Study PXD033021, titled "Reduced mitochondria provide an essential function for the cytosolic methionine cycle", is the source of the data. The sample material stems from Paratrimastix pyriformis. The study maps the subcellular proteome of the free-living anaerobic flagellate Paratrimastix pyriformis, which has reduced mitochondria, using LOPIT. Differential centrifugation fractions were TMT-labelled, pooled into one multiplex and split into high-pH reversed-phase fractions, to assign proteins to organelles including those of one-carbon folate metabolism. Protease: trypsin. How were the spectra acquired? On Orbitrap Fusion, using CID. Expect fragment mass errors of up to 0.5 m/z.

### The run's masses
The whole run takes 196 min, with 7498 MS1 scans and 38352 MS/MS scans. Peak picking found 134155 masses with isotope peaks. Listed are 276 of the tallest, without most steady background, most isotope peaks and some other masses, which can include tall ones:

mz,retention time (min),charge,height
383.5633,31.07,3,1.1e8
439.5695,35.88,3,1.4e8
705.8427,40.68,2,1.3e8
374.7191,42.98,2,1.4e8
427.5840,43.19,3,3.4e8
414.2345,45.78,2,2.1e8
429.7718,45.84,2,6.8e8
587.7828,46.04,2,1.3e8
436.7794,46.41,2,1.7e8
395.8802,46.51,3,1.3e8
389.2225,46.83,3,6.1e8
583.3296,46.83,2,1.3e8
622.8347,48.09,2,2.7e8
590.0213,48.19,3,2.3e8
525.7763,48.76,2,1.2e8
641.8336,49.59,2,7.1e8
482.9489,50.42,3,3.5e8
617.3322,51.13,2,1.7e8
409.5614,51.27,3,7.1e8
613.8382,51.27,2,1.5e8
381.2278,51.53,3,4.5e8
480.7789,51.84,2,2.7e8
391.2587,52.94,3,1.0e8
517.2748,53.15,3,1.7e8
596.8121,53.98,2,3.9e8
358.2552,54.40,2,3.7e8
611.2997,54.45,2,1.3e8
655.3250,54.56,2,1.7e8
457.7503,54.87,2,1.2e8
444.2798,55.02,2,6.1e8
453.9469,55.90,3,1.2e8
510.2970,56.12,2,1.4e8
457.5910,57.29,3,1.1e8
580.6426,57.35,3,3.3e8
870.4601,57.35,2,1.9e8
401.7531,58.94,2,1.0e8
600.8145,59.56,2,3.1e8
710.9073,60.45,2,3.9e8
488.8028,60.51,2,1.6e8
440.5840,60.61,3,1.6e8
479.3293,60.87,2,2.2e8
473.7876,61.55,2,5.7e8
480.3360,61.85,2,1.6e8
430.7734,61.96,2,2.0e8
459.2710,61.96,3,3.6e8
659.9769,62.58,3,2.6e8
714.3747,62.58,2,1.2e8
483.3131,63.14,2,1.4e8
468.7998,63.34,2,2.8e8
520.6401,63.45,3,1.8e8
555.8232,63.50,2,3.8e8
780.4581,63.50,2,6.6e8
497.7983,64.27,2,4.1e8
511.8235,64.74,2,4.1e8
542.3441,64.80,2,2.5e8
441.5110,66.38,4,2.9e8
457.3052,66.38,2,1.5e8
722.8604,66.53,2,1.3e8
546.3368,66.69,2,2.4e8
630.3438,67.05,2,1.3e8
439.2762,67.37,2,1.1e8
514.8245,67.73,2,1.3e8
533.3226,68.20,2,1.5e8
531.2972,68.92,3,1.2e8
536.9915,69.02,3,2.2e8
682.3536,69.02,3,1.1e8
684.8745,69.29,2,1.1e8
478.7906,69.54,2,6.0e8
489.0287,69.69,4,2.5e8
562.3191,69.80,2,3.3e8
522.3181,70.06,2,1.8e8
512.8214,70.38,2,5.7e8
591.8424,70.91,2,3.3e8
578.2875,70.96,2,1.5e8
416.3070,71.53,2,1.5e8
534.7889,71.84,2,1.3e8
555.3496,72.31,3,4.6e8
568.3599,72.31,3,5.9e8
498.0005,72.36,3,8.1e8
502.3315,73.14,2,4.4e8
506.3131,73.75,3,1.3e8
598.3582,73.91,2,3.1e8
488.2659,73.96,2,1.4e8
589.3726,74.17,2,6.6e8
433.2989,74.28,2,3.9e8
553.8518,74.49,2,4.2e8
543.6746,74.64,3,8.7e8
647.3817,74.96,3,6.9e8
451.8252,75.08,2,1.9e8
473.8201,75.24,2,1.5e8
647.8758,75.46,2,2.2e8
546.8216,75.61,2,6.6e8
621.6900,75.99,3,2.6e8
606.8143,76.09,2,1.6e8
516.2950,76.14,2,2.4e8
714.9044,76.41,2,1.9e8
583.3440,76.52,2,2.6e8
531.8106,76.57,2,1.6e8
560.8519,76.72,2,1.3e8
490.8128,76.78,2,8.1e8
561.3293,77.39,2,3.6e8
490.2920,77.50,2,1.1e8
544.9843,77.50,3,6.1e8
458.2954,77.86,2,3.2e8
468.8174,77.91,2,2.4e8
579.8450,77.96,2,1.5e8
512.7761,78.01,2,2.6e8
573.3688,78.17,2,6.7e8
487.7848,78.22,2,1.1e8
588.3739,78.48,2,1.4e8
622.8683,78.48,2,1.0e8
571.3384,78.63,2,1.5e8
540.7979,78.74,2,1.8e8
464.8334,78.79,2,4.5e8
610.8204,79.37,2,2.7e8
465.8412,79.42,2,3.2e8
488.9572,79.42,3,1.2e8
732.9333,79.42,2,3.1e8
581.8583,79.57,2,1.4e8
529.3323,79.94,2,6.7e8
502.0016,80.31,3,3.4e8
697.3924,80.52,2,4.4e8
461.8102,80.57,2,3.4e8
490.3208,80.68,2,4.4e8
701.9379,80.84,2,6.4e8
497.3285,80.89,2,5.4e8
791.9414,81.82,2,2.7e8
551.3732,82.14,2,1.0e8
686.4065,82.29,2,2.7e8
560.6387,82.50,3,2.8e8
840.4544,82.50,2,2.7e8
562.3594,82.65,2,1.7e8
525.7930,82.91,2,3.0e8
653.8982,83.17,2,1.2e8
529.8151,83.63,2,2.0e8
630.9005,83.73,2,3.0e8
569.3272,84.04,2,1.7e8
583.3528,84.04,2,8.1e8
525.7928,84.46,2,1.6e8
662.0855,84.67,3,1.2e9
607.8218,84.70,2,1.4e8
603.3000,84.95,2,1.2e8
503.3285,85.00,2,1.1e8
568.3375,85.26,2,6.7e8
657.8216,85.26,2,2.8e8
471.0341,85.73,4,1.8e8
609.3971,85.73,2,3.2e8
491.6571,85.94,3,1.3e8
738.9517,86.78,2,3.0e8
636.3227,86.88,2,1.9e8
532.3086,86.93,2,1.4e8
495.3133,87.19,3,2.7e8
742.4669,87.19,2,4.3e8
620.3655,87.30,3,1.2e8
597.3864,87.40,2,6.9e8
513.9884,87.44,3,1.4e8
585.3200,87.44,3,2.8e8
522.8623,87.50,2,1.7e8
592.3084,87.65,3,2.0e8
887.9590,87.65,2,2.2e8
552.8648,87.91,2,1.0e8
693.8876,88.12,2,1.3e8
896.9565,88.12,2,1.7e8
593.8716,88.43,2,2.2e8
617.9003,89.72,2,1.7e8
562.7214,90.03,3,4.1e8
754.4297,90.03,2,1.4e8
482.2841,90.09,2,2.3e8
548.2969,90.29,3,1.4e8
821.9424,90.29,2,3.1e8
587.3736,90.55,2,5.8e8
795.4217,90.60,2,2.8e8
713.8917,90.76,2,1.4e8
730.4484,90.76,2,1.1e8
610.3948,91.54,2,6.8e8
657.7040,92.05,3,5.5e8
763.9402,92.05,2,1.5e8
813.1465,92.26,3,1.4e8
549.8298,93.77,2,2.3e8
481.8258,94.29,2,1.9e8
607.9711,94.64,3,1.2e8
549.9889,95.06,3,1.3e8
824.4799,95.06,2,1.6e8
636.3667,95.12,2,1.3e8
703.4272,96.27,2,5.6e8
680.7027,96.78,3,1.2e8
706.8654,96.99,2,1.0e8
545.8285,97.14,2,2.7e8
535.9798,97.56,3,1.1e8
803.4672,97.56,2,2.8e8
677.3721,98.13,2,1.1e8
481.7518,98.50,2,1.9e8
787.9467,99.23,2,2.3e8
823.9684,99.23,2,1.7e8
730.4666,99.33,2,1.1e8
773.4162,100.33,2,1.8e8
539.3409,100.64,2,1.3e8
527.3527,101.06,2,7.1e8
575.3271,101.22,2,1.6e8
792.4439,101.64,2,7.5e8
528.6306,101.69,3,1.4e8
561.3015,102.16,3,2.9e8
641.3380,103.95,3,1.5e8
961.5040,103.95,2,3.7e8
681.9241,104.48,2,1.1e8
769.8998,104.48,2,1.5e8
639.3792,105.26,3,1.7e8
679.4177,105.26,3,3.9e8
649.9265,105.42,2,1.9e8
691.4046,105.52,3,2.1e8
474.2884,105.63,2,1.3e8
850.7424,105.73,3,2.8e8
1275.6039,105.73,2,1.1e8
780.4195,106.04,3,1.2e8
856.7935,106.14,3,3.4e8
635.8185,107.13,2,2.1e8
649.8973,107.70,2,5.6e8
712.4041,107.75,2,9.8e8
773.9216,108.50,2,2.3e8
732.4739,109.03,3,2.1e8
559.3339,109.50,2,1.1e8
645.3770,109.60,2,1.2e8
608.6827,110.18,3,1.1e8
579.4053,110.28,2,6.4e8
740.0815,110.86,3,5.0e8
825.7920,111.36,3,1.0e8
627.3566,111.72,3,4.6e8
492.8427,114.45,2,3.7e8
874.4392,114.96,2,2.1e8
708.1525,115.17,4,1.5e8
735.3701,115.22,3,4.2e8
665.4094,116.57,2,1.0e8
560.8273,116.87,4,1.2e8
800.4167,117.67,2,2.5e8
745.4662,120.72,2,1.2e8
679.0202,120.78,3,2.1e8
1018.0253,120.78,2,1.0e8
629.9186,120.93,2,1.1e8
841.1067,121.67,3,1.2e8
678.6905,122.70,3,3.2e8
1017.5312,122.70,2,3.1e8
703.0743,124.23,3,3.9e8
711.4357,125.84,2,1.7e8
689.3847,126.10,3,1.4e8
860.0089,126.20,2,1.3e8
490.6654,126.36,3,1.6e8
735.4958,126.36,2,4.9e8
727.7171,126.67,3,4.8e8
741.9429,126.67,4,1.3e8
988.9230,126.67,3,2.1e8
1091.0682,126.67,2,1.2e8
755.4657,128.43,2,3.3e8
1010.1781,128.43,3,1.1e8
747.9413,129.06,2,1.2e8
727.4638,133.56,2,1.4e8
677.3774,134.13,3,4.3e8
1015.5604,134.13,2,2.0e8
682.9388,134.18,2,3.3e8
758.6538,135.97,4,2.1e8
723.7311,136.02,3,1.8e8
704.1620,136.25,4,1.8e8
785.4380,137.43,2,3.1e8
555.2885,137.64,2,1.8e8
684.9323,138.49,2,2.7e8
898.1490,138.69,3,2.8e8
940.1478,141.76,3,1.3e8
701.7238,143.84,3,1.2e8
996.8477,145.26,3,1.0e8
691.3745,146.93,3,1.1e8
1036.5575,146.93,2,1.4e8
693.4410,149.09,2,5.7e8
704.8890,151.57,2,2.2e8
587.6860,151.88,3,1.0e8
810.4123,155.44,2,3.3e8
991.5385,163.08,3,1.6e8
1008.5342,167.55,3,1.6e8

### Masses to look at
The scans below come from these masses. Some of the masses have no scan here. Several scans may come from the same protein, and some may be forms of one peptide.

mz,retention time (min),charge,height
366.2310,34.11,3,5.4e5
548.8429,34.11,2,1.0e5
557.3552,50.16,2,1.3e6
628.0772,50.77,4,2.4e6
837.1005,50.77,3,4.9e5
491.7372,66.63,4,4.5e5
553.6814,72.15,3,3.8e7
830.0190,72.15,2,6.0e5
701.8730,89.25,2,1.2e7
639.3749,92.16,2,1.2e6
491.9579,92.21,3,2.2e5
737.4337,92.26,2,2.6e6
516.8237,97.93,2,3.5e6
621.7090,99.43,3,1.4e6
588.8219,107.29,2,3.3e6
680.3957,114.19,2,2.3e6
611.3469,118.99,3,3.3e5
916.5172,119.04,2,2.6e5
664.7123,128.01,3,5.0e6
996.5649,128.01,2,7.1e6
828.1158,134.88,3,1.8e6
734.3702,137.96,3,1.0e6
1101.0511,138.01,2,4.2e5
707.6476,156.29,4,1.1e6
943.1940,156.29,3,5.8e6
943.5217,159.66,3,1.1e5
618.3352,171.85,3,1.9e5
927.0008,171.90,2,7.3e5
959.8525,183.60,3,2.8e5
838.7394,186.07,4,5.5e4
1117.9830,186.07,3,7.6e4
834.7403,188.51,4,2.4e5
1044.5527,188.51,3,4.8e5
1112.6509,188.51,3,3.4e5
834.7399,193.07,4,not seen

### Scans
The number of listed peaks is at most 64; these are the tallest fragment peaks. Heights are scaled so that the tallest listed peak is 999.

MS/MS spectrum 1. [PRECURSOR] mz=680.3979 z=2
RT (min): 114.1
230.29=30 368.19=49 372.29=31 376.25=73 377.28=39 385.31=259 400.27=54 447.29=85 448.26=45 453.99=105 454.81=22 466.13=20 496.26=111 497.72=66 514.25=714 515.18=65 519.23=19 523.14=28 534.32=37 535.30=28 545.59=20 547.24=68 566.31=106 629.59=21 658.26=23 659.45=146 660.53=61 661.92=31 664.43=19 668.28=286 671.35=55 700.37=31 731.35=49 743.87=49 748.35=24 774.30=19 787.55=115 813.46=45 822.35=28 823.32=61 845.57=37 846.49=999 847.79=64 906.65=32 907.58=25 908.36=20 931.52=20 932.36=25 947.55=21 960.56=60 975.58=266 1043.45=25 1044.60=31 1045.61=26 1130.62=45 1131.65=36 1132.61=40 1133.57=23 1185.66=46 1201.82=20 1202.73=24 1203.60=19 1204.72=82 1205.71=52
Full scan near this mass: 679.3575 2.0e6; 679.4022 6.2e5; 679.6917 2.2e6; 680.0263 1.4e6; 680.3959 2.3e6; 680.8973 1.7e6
Explained peaks: y3 +PLR at 385.31, y4 +E at 514.25, y6 +AD at 700.37, y7 +L at 813.46, y8 +F at 960.56, b2 +(tmt)-GL at 400.27, b3 +F at 547.24, b5 +LA at 731.35, b6 +D at 846.49, b7 +E at 975.58, b9 +PL at 1185.66, y3-NH3 at 368.19, y4-H2O at 496.26, a2 at 372.29, a7 at 947.55, a8 at 1044.60, y4 13C at 515.18
Top hit: (tmt)-GLFLADEPLR
ID confidence: 0.99
From: HECT E3 ubiquitin ligase (PAPYR_11101, A0ABQ8U8Q8)

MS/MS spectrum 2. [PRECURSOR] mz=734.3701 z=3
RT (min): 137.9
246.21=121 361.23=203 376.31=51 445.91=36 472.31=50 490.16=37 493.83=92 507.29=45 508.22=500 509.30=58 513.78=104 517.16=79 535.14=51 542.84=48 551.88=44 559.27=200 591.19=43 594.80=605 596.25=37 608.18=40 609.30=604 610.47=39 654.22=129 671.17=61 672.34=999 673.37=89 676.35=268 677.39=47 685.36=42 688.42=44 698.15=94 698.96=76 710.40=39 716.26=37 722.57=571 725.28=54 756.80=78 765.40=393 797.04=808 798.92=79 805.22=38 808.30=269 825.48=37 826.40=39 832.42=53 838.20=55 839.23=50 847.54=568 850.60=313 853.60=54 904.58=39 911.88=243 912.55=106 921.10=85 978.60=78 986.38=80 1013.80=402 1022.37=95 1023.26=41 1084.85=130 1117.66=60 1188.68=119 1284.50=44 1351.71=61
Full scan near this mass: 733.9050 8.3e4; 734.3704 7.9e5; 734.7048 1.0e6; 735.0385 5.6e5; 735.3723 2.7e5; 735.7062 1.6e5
Explained peaks: y2 +AR at 246.21, y3 +D at 361.23, y4 +F at 508.22, y5 +T at 609.30, y6 +I at 722.57, y7 +Q at 850.60, y8++ +Y at 507.29, y9++ +A at 542.84, y11++ +C(cam)M at 688.42, y13++ +PG at 765.40, b2 +(tmt)-EI at 472.31, b4 +SI at 672.34, b6 +PG at 826.40, b7 +C(cam) at 986.38, b7++ at 493.83, b8 +M at 1117.66, b9 +A at 1188.68, b9++ at 594.80, b10 +Y at 1351.71, b10++ at 676.35, b12++ +QI at 797.04, b13++ +T at 847.54, b14++ +F at 921.10, b15++ +D at 978.60, y7-H2O at 832.42, b14-H2O++ at 911.88, b3 or b8++ at 559.27, y8 or b16++ at 1013.80, y4 13C at 509.30, y5 13C at 610.47, b4 13C at 673.37
Top hit: (tmt)-EISIPGC(cam)MAYQITFDAR
ID confidence: 0.99
From: HECT E3 ubiquitin ligase (PAPYR_11101, A0ABQ8U8Q8)

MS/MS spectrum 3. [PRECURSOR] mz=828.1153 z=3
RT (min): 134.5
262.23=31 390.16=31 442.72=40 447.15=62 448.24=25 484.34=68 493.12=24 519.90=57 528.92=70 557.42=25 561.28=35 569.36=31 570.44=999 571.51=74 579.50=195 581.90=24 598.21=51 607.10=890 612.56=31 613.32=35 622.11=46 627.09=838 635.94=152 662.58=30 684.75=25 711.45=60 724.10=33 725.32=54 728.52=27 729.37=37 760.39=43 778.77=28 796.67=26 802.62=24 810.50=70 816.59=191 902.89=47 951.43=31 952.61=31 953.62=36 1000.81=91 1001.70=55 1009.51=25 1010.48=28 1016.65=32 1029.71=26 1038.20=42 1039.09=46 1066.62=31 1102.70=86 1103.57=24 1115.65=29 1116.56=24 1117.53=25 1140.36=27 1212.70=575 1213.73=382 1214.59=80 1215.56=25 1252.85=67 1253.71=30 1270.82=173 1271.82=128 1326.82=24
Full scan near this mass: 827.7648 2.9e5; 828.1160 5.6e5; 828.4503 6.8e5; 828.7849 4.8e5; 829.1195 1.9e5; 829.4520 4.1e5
Explained peaks: y2 +SR at 262.23, y11 at 1115.65, y12 +P at 1212.70, y12++ at 607.10, b8++ at 579.50, b9 +L at 1270.82, b9++ at 635.94, b8-H2O++ at 570.44, y11 13C at 1116.56, y12 13C at 1213.73, b9 13C at 1271.82
Top hit: (tmt)-LHAWFTATLPPAGTAIDLDSR
ID confidence: 0.90
From: HECT E3 ubiquitin ligase (PAPYR_11101, A0ABQ8U8Q8)

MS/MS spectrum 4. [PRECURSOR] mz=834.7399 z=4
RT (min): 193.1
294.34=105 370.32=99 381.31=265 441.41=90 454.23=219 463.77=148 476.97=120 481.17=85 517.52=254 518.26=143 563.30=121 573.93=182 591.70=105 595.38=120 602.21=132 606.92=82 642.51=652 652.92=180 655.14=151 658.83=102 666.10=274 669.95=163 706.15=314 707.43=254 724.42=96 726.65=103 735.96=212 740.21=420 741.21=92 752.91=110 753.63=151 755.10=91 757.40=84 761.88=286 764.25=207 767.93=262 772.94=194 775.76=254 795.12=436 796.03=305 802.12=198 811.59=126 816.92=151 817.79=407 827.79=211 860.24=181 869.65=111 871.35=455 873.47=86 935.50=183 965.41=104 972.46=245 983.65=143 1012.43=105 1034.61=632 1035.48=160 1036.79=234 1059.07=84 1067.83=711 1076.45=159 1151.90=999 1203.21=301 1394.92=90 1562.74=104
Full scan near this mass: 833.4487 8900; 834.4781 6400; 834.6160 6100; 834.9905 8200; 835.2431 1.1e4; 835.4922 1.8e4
Explained peaks: y6 at 740.21, y7 +M at 871.35, y8 +T at 972.46, y19++ at 1067.83, y21++ +PA at 1151.90, b4 at 642.51, b7 +PPV at 935.50, b8 +V at 1034.61, b25-H2O++ at 1394.92, y6 13C at 741.21, b8 13C at 1035.48
Top hit: (tmt)-LSVIPPVVPAPPAEPLPLYLATMPLQLNR
ID confidence: 0.90
From: HECT E3 ubiquitin ligase (PAPYR_11101, A0ABQ8U8Q8)

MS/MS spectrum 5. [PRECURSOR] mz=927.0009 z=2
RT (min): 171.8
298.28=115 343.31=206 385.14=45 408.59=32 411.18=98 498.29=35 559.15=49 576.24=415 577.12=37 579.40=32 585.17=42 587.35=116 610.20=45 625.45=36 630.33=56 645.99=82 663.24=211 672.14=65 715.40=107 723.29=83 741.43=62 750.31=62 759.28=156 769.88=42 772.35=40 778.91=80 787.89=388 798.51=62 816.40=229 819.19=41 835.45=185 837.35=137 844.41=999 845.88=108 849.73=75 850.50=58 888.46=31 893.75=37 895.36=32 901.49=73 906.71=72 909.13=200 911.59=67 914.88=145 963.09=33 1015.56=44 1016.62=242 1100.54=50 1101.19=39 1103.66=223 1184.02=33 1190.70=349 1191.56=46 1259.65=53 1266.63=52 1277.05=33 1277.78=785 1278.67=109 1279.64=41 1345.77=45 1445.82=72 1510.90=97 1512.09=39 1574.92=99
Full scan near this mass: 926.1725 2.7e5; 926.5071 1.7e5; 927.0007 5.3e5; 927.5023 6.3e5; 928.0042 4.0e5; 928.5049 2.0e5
Explained peaks: y5 at 576.24, y6 +S at 663.24, y7 +S at 750.31, y8 +S at 837.35, y12 at 1266.63, y14 +PF at 1510.90, b1 +(tmt)-L at 343.31, b3 +PF at 587.35, b4 +Q at 715.40, b5 +T at 816.40, b7 +IS at 1016.62, b8 +S at 1103.66, b9 +S at 1190.70, b10 +S at 1277.78, b12 +PA at 1445.82, b13 +E at 1574.92, b5-H2O at 798.51, b6-H2O at 911.59, b10-H2O at 1259.65, a6 at 901.49, y5 13C at 577.12, b9 13C at 1191.56, b10 13C at 1278.67, y14 13C at 1512.09
Top hit: (tmt)-LPFQTISSSSPAELF
ID confidence: 0.99
From: HECT E3 ubiquitin ligase (PAPYR_11101, A0ABQ8U8Q8)

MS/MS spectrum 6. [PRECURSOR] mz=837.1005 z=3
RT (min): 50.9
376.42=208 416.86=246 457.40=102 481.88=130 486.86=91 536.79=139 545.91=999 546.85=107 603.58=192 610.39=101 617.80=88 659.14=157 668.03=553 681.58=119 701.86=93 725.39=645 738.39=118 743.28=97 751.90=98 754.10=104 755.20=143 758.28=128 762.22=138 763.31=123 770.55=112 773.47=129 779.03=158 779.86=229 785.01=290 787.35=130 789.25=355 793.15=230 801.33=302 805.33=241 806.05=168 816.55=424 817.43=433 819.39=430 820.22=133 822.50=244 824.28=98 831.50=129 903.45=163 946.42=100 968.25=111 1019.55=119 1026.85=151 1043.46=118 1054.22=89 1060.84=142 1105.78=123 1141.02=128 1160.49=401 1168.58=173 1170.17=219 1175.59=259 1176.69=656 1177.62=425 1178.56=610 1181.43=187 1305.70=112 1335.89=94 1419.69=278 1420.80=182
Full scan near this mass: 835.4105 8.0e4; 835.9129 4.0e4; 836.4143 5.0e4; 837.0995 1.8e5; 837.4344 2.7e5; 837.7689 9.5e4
Explained peaks: y1 +K(tmt) at 376.42, y3++ +K(tmt)V at 416.86, y5++ +EE at 545.91, y6++ +D at 603.58, y7++ +E at 668.03, y8++ +D at 725.39, b2 +(tmt)-AR at 457.40, b5 +TEE at 816.55, b8 +EDD at 1175.59, b10 +ED at 1419.69, prec-H2O+++ at 831.50, b10 13C at 1420.80
Top hit: (tmt)-ARTEEEDDEDEEK(tmt)VK(tmt)
ID confidence: 0.95
From: Ribosomal protein L1 (PAPYR_10299, A0ABQ8UA40)

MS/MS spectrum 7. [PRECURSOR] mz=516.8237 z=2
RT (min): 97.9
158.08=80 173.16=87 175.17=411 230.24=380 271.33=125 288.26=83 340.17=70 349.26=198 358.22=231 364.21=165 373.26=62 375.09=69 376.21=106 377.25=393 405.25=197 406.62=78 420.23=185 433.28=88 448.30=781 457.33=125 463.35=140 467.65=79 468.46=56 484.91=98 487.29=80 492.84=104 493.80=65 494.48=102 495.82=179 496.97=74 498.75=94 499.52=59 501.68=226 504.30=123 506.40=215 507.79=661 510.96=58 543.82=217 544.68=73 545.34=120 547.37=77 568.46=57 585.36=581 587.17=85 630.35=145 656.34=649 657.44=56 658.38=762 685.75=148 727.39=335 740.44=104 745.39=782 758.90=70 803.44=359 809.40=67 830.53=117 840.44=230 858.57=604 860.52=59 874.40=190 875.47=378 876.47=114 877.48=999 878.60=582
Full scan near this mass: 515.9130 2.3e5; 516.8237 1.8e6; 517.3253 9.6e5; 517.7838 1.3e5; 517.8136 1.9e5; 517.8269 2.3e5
Explained peaks: y1 +R at 175.17, y2 +L at 288.26, y3 +S at 375.09, y5 +PI at 585.36, y6 +A at 656.34, b1 +(tmt)-F at 377.25, b2 +A at 448.30, b3 +P at 545.34, b4 +I at 658.38, b5 +S at 745.39, b6 +L at 858.57, y1-NH3 at 158.08, y3-NH3 at 358.22, y5-NH3 at 568.46, b5-H2O at 727.39, b6-H2O at 840.44, a1 at 349.26, a2 at 420.23, a6 at 830.53, prec-H2O++ at 507.79, y6 13C at 657.44
Top hit: (tmt)-FAPISLR
ID confidence: 0.99
From: HECT E3 ubiquitin ligase (PAPYR_11101, A0ABQ8U8Q8)

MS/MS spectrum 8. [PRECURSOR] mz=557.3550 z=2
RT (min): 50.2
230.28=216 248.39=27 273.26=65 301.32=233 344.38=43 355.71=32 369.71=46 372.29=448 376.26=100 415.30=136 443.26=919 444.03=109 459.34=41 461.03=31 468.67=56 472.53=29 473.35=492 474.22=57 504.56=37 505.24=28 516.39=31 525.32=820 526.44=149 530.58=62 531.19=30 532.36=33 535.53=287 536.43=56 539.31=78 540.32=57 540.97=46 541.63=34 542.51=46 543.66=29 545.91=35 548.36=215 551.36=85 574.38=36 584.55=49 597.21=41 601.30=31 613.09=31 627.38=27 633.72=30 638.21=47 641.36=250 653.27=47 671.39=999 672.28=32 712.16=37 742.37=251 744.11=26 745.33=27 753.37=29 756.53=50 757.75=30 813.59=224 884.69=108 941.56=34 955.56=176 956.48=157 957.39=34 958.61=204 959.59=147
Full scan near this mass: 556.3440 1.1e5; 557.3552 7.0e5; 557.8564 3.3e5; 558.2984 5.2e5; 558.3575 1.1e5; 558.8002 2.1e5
Explained peaks: y1 +K(tmt) at 376.26, y2 +P at 473.35, y3 +T at 574.38, y4 +P at 671.39, y5 +A at 742.37, y6 +A at 813.59, b1 +(tmt)-A at 301.32, b2 +A at 372.29, b3 +A at 443.26, b5 +PT at 641.36, a1 at 273.26, a3 at 415.30, prec-H2O++ at 548.36, y2 13C at 474.22, y4 13C at 672.28
Top hit: (tmt)-AAAPTPK(tmt)
ID confidence: 0.99
From: Ribosomal protein L1 (PAPYR_10299, A0ABQ8UA40)

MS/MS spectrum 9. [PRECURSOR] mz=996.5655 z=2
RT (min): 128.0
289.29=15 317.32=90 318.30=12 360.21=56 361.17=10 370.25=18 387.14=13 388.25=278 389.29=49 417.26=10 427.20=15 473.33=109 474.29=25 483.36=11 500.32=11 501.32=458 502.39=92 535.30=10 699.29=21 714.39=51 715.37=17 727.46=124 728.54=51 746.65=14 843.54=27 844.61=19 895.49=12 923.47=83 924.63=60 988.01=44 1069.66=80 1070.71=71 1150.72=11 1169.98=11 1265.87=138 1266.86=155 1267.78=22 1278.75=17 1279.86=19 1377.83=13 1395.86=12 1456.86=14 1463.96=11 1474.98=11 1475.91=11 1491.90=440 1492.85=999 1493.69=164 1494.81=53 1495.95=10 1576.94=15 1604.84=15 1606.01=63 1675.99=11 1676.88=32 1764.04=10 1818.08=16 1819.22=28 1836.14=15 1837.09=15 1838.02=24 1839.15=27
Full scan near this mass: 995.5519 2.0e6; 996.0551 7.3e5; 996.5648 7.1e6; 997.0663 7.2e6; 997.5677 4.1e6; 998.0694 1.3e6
Explained peaks: y6 at 714.39, y7 +E at 843.54, y9 +PE at 1069.66, y11 +PV at 1265.87, y13 +PE at 1491.90, b1 +(tmt)-S at 317.32, b2 +A at 388.25, b3 +I at 501.32, b5 +PE at 727.46, b7 +PV at 923.47, b10 +PEE at 1278.75, b15 at 1818.08, a2 at 360.21, a3 at 473.33, a5 at 699.29, b2 13C at 389.29, b3 13C at 502.39, y6 13C at 715.37, b5 13C at 728.54, y7 13C at 844.61, b7 13C at 924.63
Top hit: (tmt)-SAIPEPVPEEALLIER
ID confidence: 0.99
From: Ribosomal protein L1 (PAPYR_10299, A0ABQ8UA40)

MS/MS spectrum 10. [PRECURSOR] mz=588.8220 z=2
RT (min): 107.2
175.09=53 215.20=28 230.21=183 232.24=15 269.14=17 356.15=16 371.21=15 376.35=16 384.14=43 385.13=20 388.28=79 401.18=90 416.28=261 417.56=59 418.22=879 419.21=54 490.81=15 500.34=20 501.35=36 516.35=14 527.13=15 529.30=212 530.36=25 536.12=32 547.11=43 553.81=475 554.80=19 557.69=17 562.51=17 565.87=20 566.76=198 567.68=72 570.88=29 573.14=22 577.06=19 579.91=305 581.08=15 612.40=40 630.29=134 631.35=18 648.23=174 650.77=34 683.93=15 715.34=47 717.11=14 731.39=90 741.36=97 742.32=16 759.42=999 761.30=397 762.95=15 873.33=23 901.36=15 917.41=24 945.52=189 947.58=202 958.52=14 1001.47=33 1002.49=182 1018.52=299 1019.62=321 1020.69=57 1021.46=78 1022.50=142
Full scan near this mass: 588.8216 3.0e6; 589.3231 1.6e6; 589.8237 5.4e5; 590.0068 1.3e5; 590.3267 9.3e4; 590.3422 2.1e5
Explained peaks: y1 +R at 175.09, y3 +WG at 418.22, y4 +E at 547.11, y5 +T at 648.23, y6 +I at 761.30, b1 +(tmt)-W at 416.28, b2 +I at 529.30, b4 +TE at 759.42, b5 +W at 945.52, b6 +G at 1002.49, y2-NH3 at 215.20, y3-NH3 at 401.18, b3-H2O at 612.40, b4-H2O at 741.36, a1 at 388.28, a2 at 501.35, a4 at 731.39, a5 at 917.41, b3 or y5-H2O at 630.29, prec-H2O++ at 579.91, y3 13C at 419.21, b2 13C at 530.36, b4-H2O 13C at 742.32
Top hit: (tmt)-WITEWGR
ID confidence: 0.99
From: FAR-17a/AIG1-like protein (PAPYR_8884, A0ABQ8UB86)

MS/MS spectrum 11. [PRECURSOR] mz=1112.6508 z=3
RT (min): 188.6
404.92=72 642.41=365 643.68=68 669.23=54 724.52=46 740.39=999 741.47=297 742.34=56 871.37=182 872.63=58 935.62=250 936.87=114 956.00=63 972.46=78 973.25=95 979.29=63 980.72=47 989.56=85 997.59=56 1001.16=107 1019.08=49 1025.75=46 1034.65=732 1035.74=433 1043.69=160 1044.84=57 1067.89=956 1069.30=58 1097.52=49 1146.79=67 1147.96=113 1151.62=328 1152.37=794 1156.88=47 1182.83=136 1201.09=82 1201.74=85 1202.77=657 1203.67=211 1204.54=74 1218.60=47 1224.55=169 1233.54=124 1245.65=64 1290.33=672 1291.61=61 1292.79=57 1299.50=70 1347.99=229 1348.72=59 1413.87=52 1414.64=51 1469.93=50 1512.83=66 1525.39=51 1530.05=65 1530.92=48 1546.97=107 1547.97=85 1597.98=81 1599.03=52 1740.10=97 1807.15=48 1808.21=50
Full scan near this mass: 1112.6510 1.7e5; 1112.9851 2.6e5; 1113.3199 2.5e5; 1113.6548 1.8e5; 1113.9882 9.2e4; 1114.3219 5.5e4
The same neutral mass as scan 4, in a different charge state, but 4 min earlier. Recurring here: scan 4's b4, b7, b8, y6, y7, y8, y19++ and y21++.
Explained peaks: y6 at 740.39, y7 +M at 871.37, y8 +T at 972.46, y9 +A at 1043.69, y15 at 1740.10, y18++ +PAE at 1019.08, y19++ +P at 1067.89, y21++ +PA at 1151.62, y22++ +V at 1201.09, y24++ +PV at 1299.50, y25++ +P at 1347.99, b4 at 642.41, b7 +PPV at 935.62, b8 +V at 1034.65, b10 +PA at 1202.77, b16 at 1807.15, b21++ at 1182.83, b22++ +T at 1233.54, y13-NH3 at 1512.83, y6 13C at 741.47, b8 13C at 1035.74, y9 13C at 1044.84, b10 13C at 1203.67, b16 13C at 1808.21
Top hit: (tmt)-LSVIPPVVPAPPAEPLPLYLATMPLQLNR
ID confidence: 0.90
From: HECT E3 ubiquitin ligase (PAPYR_11101, A0ABQ8U8Q8)

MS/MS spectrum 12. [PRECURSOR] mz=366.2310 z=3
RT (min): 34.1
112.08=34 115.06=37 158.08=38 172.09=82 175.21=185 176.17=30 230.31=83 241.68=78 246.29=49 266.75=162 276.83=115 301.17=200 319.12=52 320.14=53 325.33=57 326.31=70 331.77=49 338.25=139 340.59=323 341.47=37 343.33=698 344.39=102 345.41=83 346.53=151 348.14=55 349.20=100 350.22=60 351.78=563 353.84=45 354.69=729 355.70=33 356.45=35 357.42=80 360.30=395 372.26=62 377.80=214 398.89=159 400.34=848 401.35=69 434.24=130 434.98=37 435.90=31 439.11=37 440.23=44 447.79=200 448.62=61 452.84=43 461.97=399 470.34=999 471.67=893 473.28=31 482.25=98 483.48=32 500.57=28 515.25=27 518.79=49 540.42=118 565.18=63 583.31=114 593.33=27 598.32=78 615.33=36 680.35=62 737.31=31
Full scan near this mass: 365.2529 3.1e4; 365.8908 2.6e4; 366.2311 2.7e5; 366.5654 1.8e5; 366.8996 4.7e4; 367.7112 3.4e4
Explained peaks: y1 +R at 175.21, y2 +A at 246.29, y3 +P at 343.33, y3++ at 172.09, y6++ +PTR at 349.20, y7++ +V at 398.89, b2 +(tmt)-AV at 400.34, b4 +PT at 598.32, b5++ +R at 377.80, b7++ +PA at 461.97, a2 at 372.26, b1 or y5++ at 301.17, prec-H2O+++ at 360.30, b2 13C at 401.35
Top hit: (tmt)-AVPTRPAR
ID confidence: 0.99
From: Ribosomal protein L1 (PAPYR_10299, A0ABQ8UA40)

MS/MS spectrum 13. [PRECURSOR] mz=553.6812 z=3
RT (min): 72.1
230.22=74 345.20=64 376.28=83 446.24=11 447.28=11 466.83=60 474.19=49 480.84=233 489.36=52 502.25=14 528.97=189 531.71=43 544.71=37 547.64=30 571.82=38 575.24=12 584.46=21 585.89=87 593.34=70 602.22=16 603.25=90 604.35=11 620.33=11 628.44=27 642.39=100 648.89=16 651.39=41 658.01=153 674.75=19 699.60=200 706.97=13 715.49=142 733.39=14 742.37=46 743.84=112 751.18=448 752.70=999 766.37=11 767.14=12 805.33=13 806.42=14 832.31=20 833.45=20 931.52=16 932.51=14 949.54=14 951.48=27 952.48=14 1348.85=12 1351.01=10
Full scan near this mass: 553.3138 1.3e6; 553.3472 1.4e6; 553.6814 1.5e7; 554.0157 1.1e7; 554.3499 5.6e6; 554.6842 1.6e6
Explained peaks: y1 +K(tmt) at 376.28, y2 +I at 489.36, y4 +PL at 699.60, y5++ +K(tmt) at 528.97, y6++ +E at 593.34, y7++ +E at 658.01, b1 +(tmt)-D at 345.20, b2 +E at 474.19, b3 +E at 603.25, b4++ +K(tmt) at 480.84, b6++ +PL at 585.89, b7++ +I at 642.39, prec-H2O+++ at 547.64, b3 13C at 604.35
Top hit: (tmt)-DEEK(tmt)PLIK(tmt)
ID confidence: 0.99
From: Ribosomal protein L1 (PAPYR_10299, A0ABQ8UA40)

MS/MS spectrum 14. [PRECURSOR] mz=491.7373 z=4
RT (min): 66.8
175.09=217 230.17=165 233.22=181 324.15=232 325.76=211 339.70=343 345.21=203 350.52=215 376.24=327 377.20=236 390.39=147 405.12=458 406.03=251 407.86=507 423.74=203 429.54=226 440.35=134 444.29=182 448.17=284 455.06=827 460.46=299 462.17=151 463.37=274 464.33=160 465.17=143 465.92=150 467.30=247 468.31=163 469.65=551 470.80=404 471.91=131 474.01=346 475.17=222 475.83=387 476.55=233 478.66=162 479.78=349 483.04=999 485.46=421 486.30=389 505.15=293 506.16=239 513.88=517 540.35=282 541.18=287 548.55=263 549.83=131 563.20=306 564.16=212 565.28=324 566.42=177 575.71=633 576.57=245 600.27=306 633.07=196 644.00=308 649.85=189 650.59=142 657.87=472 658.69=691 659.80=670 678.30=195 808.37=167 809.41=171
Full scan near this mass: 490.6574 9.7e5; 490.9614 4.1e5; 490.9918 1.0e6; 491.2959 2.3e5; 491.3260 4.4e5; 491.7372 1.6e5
Explained peaks: y1 +R at 175.09, y3 +WS at 448.17, y4 +D at 563.20, y6++ +NH at 407.86, y8++ +PN(deam) at 513.88, y10++ +PY at 644.00, b1 +(tmt)-D at 345.21, b2 +V at 444.29, b3 +P at 541.18, b4 +H at 678.30, b4++ at 339.70, b8++ at 575.71, b9++ +N at 633.07
Top hit: (tmt)-DVPHPYPN(deam)NHDWSR
ID confidence: 0.90
Other candidates: (tmt)-DVPHPYPNN(deam)HDWSR (prob. 0.10)
These differ only in where the modification sits.
From: HECT E3 ubiquitin ligase (PAPYR_11101, A0ABQ8U8Q8)

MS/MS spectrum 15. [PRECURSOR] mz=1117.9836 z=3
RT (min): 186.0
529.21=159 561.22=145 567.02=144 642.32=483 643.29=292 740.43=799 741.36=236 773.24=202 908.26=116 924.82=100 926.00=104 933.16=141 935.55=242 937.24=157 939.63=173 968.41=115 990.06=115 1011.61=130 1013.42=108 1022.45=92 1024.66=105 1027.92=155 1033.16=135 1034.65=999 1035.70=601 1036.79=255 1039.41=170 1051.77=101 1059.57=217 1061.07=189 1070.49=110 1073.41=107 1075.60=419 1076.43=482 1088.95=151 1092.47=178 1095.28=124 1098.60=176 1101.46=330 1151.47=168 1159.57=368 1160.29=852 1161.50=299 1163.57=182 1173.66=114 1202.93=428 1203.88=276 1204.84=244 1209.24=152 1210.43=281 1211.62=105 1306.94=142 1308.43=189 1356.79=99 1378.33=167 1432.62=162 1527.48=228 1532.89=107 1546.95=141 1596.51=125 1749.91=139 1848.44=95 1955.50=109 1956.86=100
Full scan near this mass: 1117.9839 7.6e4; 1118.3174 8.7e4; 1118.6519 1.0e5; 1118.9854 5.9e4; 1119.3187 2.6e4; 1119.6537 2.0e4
Compared with scan 11, this peptide measures about 16.00 Da heavier. The peaks in common include that scan's b4, b7, b8, b10 and y6. Moved by the same mass, divided by the ion's charge: scan 11's y9 to 1059.57, y19++ to 1075.60, y21++ to 1159.57, y22++ to 1209.24.
Explained peaks: y6 at 740.43, y9 +ATM(ox) at 1059.57, y19++ at 1075.60, y21++ +PA at 1159.57, y22++ +V at 1209.24, b3 +(tmt)-LSV at 529.21, b4 +I at 642.32, b7 +PPV at 935.55, b8 +V at 1034.65, b10 +PA at 1202.93, b23++ at 1306.94, b27++ at 1532.89, b21-H2O++ at 1173.66, y6 13C at 741.36, b8 13C at 1035.70, b10 13C at 1203.88
Top hit: (tmt)-LSVIPPVVPAPPAEPLPLYLATM(ox)PLQLNR
ID confidence: 0.90
From: HECT E3 ubiquitin ligase (PAPYR_11101, A0ABQ8U8Q8)

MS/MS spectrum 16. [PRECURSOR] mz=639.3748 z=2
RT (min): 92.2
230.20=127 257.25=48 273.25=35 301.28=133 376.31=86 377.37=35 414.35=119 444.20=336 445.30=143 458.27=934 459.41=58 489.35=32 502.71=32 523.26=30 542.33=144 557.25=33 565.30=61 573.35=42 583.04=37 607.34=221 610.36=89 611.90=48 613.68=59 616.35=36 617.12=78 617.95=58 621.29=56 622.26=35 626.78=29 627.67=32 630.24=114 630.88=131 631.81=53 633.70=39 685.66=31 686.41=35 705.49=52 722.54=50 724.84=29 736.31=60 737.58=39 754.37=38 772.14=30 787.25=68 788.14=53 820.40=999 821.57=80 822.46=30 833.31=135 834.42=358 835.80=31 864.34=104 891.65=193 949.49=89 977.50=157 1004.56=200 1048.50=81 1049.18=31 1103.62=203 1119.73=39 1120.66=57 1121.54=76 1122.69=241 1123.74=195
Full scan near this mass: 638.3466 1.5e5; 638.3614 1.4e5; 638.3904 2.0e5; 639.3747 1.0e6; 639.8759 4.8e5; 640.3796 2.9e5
Explained peaks: y4 at 458.27, y5 +D at 573.35, y6 +Y at 736.31, y7 +Q at 864.34, y8 +L at 977.50, y8++ at 489.35, b1 +(tmt)-A at 301.28, b2 +L at 414.35, b3 +Q at 542.33, b4 +Y at 705.49, b5 +D at 820.40, b7 +AL at 1004.56, b8 +V at 1103.62, a1 at 273.25, prec-H2O++ at 630.24, y4 13C at 459.41, b5 13C at 821.57
Top hit: (tmt)-ALQYDALVR
ID confidence: 0.99
From: HECT E3 ubiquitin ligase (PAPYR_11101, A0ABQ8U8Q8)

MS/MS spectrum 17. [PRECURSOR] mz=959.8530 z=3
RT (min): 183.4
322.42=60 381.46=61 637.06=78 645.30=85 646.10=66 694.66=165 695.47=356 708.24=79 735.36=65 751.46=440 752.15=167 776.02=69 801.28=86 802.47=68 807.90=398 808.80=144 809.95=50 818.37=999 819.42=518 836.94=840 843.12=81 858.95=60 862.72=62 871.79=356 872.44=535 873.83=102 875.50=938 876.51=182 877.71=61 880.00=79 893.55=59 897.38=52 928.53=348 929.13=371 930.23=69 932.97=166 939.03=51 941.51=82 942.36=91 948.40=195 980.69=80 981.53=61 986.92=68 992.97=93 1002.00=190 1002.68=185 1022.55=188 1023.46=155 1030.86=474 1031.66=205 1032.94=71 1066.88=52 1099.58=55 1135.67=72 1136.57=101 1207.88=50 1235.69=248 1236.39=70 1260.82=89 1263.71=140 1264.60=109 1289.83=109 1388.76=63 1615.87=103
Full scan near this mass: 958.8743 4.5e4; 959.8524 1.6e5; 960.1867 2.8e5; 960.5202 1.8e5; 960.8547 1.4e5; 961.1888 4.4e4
Explained peaks: y2 +FR at 322.42, y7 at 818.37, y8 +G at 875.50, y9 +M(ox) at 1022.55, y10 +L at 1135.67, y12 +GA at 1263.71, y22++ at 1136.57, b4 at 735.36, b6 +GT at 893.55, b7 +S at 980.69, b10 +PLV at 1289.83, b11 +V at 1388.76, b12++ +L at 751.46, b13++ +L at 807.90, b14++ +G at 836.94, b15++ +A at 872.44, b16++ +L at 928.53, b17++ +M(ox) at 1002.00, b18++ +G at 1030.86, y19++ or b17-H2O++ at 992.97, y7 13C at 819.42, b7 13C at 981.53, y9 13C at 1023.46, y12 13C at 1264.60
Top hit: (tmt)-TFQEGTSPLVVLLGALM(ox)GPPNTSFR
ID confidence: 0.99
From: HECT E3 ubiquitin ligase (PAPYR_11101, A0ABQ8U8Q8)

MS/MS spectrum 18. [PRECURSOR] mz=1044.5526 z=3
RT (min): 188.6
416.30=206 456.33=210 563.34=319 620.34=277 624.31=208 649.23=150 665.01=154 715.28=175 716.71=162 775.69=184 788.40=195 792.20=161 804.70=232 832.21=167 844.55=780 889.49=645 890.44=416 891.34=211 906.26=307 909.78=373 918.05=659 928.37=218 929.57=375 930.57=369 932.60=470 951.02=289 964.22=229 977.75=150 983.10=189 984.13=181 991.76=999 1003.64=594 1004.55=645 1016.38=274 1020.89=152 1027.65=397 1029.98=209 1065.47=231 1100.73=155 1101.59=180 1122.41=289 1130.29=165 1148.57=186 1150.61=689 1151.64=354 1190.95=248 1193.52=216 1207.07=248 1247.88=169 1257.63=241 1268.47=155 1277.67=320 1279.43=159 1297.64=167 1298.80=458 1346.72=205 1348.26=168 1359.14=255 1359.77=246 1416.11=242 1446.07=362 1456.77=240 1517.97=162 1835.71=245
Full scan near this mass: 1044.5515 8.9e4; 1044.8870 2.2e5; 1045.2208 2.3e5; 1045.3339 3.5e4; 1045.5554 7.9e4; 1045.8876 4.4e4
Explained peaks: y3 +LQR at 416.30, y4 +F at 563.34, y5 +G at 620.34, y8 +PAT at 889.49, y9 +N at 1003.64, y10 +F at 1150.61, y11 +F at 1297.64, y16++ at 928.37, b6 at 929.57, b10 at 1277.67, b14++ at 844.55, b15++ +F at 918.05, b16++ +F at 991.76, b17++ +F at 1065.47, b18++ +N at 1122.41, b23++ at 1359.14, b21-H2O++ at 1247.88, b13++ or a5 at 788.40, y24++ or a11 at 1346.72, y8 13C at 890.44, y10 13C at 1151.64
Top hit: (tmt)-LPFQTISSSSPAELFFFNPATGFLQR
ID confidence: 0.99
From: HECT E3 ubiquitin ligase (PAPYR_11101, A0ABQ8U8Q8)

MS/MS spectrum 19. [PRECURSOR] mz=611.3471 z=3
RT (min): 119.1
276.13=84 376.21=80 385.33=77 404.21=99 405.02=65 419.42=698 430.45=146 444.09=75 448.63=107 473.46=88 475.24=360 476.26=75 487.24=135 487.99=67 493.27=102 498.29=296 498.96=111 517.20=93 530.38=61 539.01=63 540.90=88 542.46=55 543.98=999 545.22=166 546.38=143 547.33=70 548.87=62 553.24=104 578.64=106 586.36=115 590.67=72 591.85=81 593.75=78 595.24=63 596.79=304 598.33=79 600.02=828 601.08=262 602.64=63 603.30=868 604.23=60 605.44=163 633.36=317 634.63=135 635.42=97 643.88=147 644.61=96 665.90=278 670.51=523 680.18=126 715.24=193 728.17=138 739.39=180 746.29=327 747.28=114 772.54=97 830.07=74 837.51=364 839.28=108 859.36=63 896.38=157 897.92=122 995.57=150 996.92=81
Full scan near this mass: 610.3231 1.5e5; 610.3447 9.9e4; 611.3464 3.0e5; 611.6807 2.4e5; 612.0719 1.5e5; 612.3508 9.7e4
Explained peaks: y2 +TR at 276.13, y3 +Q at 404.21, y4 +A at 475.24, y6 +SA at 633.36, y7 +L at 746.29, y10++ +MNL at 553.24, b8++ at 543.98, b10++ +LS at 643.88, b12++ +AA at 715.24, b11-H2O++ at 670.51, b9++ or b4 at 600.02, prec-H2O+++ at 605.44, y4 13C at 476.26, y7 13C at 747.28
Top hit: (tmt)-SVALQMNLLSAAQTR
ID confidence: 0.99
From: HECT E3 ubiquitin ligase (PAPYR_11101, A0ABQ8U8Q8)

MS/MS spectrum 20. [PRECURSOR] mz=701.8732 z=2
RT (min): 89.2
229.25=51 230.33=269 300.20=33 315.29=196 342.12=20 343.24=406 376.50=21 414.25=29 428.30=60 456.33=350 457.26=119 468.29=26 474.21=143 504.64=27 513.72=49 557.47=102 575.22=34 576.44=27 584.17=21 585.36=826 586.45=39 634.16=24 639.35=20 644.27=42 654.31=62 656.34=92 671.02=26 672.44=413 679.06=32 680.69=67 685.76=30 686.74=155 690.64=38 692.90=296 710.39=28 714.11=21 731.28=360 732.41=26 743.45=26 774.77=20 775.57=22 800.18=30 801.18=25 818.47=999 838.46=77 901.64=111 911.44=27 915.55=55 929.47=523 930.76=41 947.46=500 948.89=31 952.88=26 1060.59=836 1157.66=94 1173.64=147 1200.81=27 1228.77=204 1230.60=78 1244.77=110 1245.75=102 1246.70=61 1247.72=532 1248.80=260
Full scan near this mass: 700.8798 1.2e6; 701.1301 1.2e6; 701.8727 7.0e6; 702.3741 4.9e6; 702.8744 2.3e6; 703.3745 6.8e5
Explained peaks: y4 at 474.21, y6 +PC(cam) at 731.28, y7 +S at 818.47, y8 +E at 947.46, y9 +L at 1060.59, b1 +(tmt)-L at 343.24, b2 +L at 456.33, b3 +E at 585.36, b4 +S at 672.44, b6 +PC(cam) at 929.47, b8 +PM at 1157.66, b9 +A at 1228.77, b6-H2O at 911.44, a1 at 315.29, a2 at 428.30, a3 at 557.47, prec-H2O++ at 692.90, b3 13C at 586.45, y6 13C at 732.41
Top hit: (tmt)-LLESPC(cam)PMAR
ID confidence: 0.99
From: HECT E3 ubiquitin ligase (PAPYR_11101, A0ABQ8U8Q8)

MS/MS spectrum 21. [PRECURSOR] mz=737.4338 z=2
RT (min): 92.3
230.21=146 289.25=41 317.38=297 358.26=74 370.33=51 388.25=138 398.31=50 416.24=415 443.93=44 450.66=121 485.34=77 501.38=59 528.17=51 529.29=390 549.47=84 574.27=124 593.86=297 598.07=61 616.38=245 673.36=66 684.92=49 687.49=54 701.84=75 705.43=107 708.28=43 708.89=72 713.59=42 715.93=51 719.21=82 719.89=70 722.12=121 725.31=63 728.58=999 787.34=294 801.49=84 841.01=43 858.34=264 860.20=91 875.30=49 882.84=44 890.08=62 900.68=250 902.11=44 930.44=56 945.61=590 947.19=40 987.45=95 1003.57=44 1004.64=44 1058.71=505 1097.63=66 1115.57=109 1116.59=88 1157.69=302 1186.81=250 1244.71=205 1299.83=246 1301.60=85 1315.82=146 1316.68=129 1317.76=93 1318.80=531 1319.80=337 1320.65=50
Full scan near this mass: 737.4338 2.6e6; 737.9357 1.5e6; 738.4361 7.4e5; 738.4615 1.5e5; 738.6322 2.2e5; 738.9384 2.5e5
Explained peaks: y5 at 574.27, y6 +L at 687.49, y7 +N at 801.49, y8 +G at 858.34, y9 +S at 945.61, y10 +L at 1058.71, y11 +V at 1157.69, b1 +(tmt)-S at 317.38, b2 +V at 416.24, b3 +L at 529.29, b4 +S at 616.38, b5 +G at 673.36, b6 +N at 787.34, b7 +L at 900.68, b8 +S at 987.45, b9 +Q at 1115.57, b10 +A at 1186.81, b11 +I at 1299.83, b2-H2O at 398.31, b9-H2O at 1097.63, a1 at 289.25, a2 at 388.25, a3 at 501.38, prec-H2O++ at 728.58, b9 13C at 1116.59
Top hit: (tmt)-SVLSGNLSQAIR
ID confidence: 0.99
From: HECT E3 ubiquitin ligase (PAPYR_11101, A0ABQ8U8Q8)

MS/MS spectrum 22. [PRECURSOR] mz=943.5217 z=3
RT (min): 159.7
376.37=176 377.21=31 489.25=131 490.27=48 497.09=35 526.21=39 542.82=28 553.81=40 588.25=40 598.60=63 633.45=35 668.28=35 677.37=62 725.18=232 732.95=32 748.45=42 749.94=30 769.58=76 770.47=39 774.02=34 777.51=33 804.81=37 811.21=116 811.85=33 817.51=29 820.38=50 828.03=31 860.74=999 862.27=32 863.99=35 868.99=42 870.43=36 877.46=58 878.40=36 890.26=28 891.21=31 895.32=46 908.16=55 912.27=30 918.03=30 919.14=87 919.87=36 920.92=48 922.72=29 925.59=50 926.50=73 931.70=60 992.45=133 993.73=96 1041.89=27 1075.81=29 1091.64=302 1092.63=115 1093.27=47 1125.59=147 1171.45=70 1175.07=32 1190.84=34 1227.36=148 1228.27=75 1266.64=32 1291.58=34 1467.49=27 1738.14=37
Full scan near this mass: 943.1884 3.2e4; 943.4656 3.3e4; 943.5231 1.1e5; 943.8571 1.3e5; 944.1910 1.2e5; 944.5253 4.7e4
Explained peaks: y1 +K(tmt) at 376.37, y2 +L at 489.25, y3 +V at 588.25, y4 +C(cam) at 748.45, y5 +E at 877.46, y6 +D at 992.45, y7 +V at 1091.64, y9 +TV at 1291.58, y13++ at 817.51, b4 at 526.21, b12 at 1266.64, b13++ +S at 677.37, b15++ +LA at 769.58, b18++ +TVV at 919.14, b9-H2O at 993.73, b14-H2O++ at 725.18, b16-H2O++ at 811.21, b17-H2O++ at 860.74, b23++ or y22-H2O++ at 1227.36, y1 13C at 377.21, y2 13C at 490.27, y5 13C at 878.40, y7 13C at 1092.63
Top hit: (tmt)-GAPAPQ(deam)TGTLAASLATVVDEC(cam)VLK(tmt)
ID confidence: 0.85
From: HECT E3 ubiquitin ligase (PAPYR_11101, A0ABQ8U8Q8)

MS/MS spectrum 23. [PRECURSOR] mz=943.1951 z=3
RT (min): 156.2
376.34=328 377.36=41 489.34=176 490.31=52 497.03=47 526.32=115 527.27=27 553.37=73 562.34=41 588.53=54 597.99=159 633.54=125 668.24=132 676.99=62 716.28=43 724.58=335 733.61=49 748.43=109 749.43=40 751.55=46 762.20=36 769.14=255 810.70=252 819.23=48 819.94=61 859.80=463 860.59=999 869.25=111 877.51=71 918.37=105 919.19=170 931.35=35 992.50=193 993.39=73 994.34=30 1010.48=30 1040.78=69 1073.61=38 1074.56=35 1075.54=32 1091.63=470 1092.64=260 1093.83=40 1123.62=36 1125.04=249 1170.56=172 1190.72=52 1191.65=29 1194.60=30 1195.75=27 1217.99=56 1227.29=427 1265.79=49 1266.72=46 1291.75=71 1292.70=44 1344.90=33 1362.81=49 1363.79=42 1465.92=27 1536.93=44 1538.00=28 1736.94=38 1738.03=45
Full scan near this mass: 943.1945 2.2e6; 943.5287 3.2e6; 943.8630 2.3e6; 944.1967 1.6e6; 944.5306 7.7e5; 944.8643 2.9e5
Compared with scan 22, the neutral mass is about 0.98 Da lighter. The peaks in common include that scan's y1, y2, y3, y4, y5, y6, y7 and y9.
Explained peaks: y1 +K(tmt) at 376.34, y2 +L at 489.34, y3 +V at 588.53, y4 +C(cam) at 748.43, y5 +E at 877.51, y6 +D at 992.50, y7 +V at 1091.63, y8 +V at 1190.72, y9 +T at 1291.75, y10 +A at 1362.81, b4 at 526.32, b6 +PQ at 751.55, b9 +TGT at 1010.48, b10 +L at 1123.62, b11 +A at 1194.60, b11++ at 597.99, b12 +A at 1265.79, b12++ at 633.54, b13++ +S at 676.99, b14 +L at 1465.92, b15 +A at 1536.93, b15++ at 769.14, b17 +TV at 1736.94, b17++ at 869.25, b18++ +V at 918.37, b20++ +DE at 1040.78, b22++ +C(cam)V at 1170.56, y7-H2O at 1073.61, b14-H2O++ at 724.58, b16-H2O++ at 810.70, b17-H2O++ at 859.80, b13-H2O++ or b13-NH3++ at 668.24, y1 13C at 377.36, y2 13C at 490.31, b4 13C at 527.27, y4 13C at 749.43, y6 13C at 993.39, y7 13C at 1092.64, y8 13C at 1191.65, b11 13C at 1195.75, b12 13C at 1266.72, y9 13C at 1292.70, y10 13C at 1363.79, b15 13C at 1538.00, b17 13C at 1738.03
Top hit: (tmt)-GAPAPQTGTLAASLATVVDEC(cam)VLK(tmt)
ID confidence: 0.99
From: HECT E3 ubiquitin ligase (PAPYR_11101, A0ABQ8U8Q8)

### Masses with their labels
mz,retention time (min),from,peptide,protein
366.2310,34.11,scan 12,(tmt)-AVPTRPAR,Ribosomal protein L1 (A0ABQ8UA40)
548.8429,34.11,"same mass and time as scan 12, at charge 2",(tmt)-AVPTRPAR,Ribosomal protein L1 (A0ABQ8UA40)
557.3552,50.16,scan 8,(tmt)-AAAPTPK(tmt),Ribosomal protein L1 (A0ABQ8UA40)
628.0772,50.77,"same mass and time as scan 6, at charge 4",(tmt)-ARTEEEDDEDEEK(tmt)VK(tmt),Ribosomal protein L1 (A0ABQ8UA40)
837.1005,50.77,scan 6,(tmt)-ARTEEEDDEDEEK(tmt)VK(tmt),Ribosomal protein L1 (A0ABQ8UA40)
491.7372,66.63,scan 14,(tmt)-DVPHPYPN(deam)NHDWSR (site uncertain),HECT E3 ubiquitin ligase (A0ABQ8U8Q8)
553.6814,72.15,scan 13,(tmt)-DEEK(tmt)PLIK(tmt),Ribosomal protein L1 (A0ABQ8UA40)
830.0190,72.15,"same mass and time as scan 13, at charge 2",(tmt)-DEEK(tmt)PLIK(tmt),Ribosomal protein L1 (A0ABQ8UA40)
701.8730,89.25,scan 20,(tmt)-LLESPC(cam)PMAR,HECT E3 ubiquitin ligase (A0ABQ8U8Q8)
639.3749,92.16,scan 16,(tmt)-ALQYDALVR,HECT E3 ubiquitin ligase (A0ABQ8U8Q8)
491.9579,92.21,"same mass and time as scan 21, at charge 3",(tmt)-SVLSGNLSQAIR,HECT E3 ubiquitin ligase (A0ABQ8U8Q8)
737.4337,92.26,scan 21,(tmt)-SVLSGNLSQAIR,HECT E3 ubiquitin ligase (A0ABQ8U8Q8)
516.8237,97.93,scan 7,(tmt)-FAPISLR,HECT E3 ubiquitin ligase (A0ABQ8U8Q8)
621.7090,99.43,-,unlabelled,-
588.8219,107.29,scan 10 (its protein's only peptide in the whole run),(tmt)-WITEWGR,FAR-17a/AIG1-like protein (A0ABQ8UB86) (rests on one peptide)
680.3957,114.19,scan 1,(tmt)-GLFLADEPLR,HECT E3 ubiquitin ligase (A0ABQ8U8Q8)
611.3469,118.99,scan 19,(tmt)-SVALQMNLLSAAQTR,HECT E3 ubiquitin ligase (A0ABQ8U8Q8)
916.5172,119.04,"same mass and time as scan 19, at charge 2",(tmt)-SVALQMNLLSAAQTR,HECT E3 ubiquitin ligase (A0ABQ8U8Q8)
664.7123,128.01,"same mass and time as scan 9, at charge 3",(tmt)-SAIPEPVPEEALLIER,Ribosomal protein L1 (A0ABQ8UA40)
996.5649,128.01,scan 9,(tmt)-SAIPEPVPEEALLIER,Ribosomal protein L1 (A0ABQ8UA40)
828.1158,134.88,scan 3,(tmt)-LHAWFTATLPPAGTAIDLDSR,HECT E3 ubiquitin ligase (A0ABQ8U8Q8)
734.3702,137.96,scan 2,(tmt)-EISIPGC(cam)MAYQITFDAR,HECT E3 ubiquitin ligase (A0ABQ8U8Q8)
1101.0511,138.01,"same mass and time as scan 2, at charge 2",(tmt)-EISIPGC(cam)MAYQITFDAR,HECT E3 ubiquitin ligase (A0ABQ8U8Q8)
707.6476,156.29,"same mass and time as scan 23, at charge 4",(tmt)-GAPAPQTGTLAASLATVVDEC(cam)VLK(tmt),HECT E3 ubiquitin ligase (A0ABQ8U8Q8)
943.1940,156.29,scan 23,(tmt)-GAPAPQTGTLAASLATVVDEC(cam)VLK(tmt),HECT E3 ubiquitin ligase (A0ABQ8U8Q8)
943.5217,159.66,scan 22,(tmt)-GAPAPQ(deam)TGTLAASLATVVDEC(cam)VLK(tmt),HECT E3 ubiquitin ligase (A0ABQ8U8Q8)
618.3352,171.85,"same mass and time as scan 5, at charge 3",(tmt)-LPFQTISSSSPAELF,HECT E3 ubiquitin ligase (A0ABQ8U8Q8)
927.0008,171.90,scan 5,(tmt)-LPFQTISSSSPAELF,HECT E3 ubiquitin ligase (A0ABQ8U8Q8)
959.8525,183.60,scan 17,(tmt)-TFQEGTSPLVVLLGALM(ox)GPPNTSFR,HECT E3 ubiquitin ligase (A0ABQ8U8Q8)
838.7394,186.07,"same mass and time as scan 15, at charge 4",(tmt)-LSVIPPVVPAPPAEPLPLYLATM(ox)PLQLNR,HECT E3 ubiquitin ligase (A0ABQ8U8Q8)
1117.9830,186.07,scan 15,(tmt)-LSVIPPVVPAPPAEPLPLYLATM(ox)PLQLNR,HECT E3 ubiquitin ligase (A0ABQ8U8Q8)
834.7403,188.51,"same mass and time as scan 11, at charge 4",(tmt)-LSVIPPVVPAPPAEPLPLYLATMPLQLNR,HECT E3 ubiquitin ligase (A0ABQ8U8Q8)
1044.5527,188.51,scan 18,(tmt)-LPFQTISSSSPAELFFFNPATGFLQR,HECT E3 ubiquitin ligase (A0ABQ8U8Q8)
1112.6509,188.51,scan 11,(tmt)-LSVIPPVVPAPPAEPLPLYLATMPLQLNR,HECT E3 ubiquitin ligase (A0ABQ8U8Q8)
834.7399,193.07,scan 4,(tmt)-LSVIPPVVPAPPAEPLPLYLATMPLQLNR,HECT E3 ubiquitin ligase (A0ABQ8U8Q8)

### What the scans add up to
- Scans 1, 2, 3, 4, 5, 7, 11, 14, 15, 16, 17, 18, 19, 20, 21, 22 and 23: 14 peptides of HECT E3 ubiquitin ligase (PAPYR_11101, A0ABQ8U8Q8). These scans cover residues 84-114, 242-251, 401-415, 427-450, 598-606, 819-864, 889-917, 984-995, 1131-1140, 1325-1350 and 1483-1489 of its 3582 residues.
- Scans 6, 8, 9, 12 and 13: 5 peptides of Ribosomal protein L1 (PAPYR_10299, A0ABQ8UA40). These scans cover residues 71-78, 264-279, 352-374 and 452-458 of its 531 residues.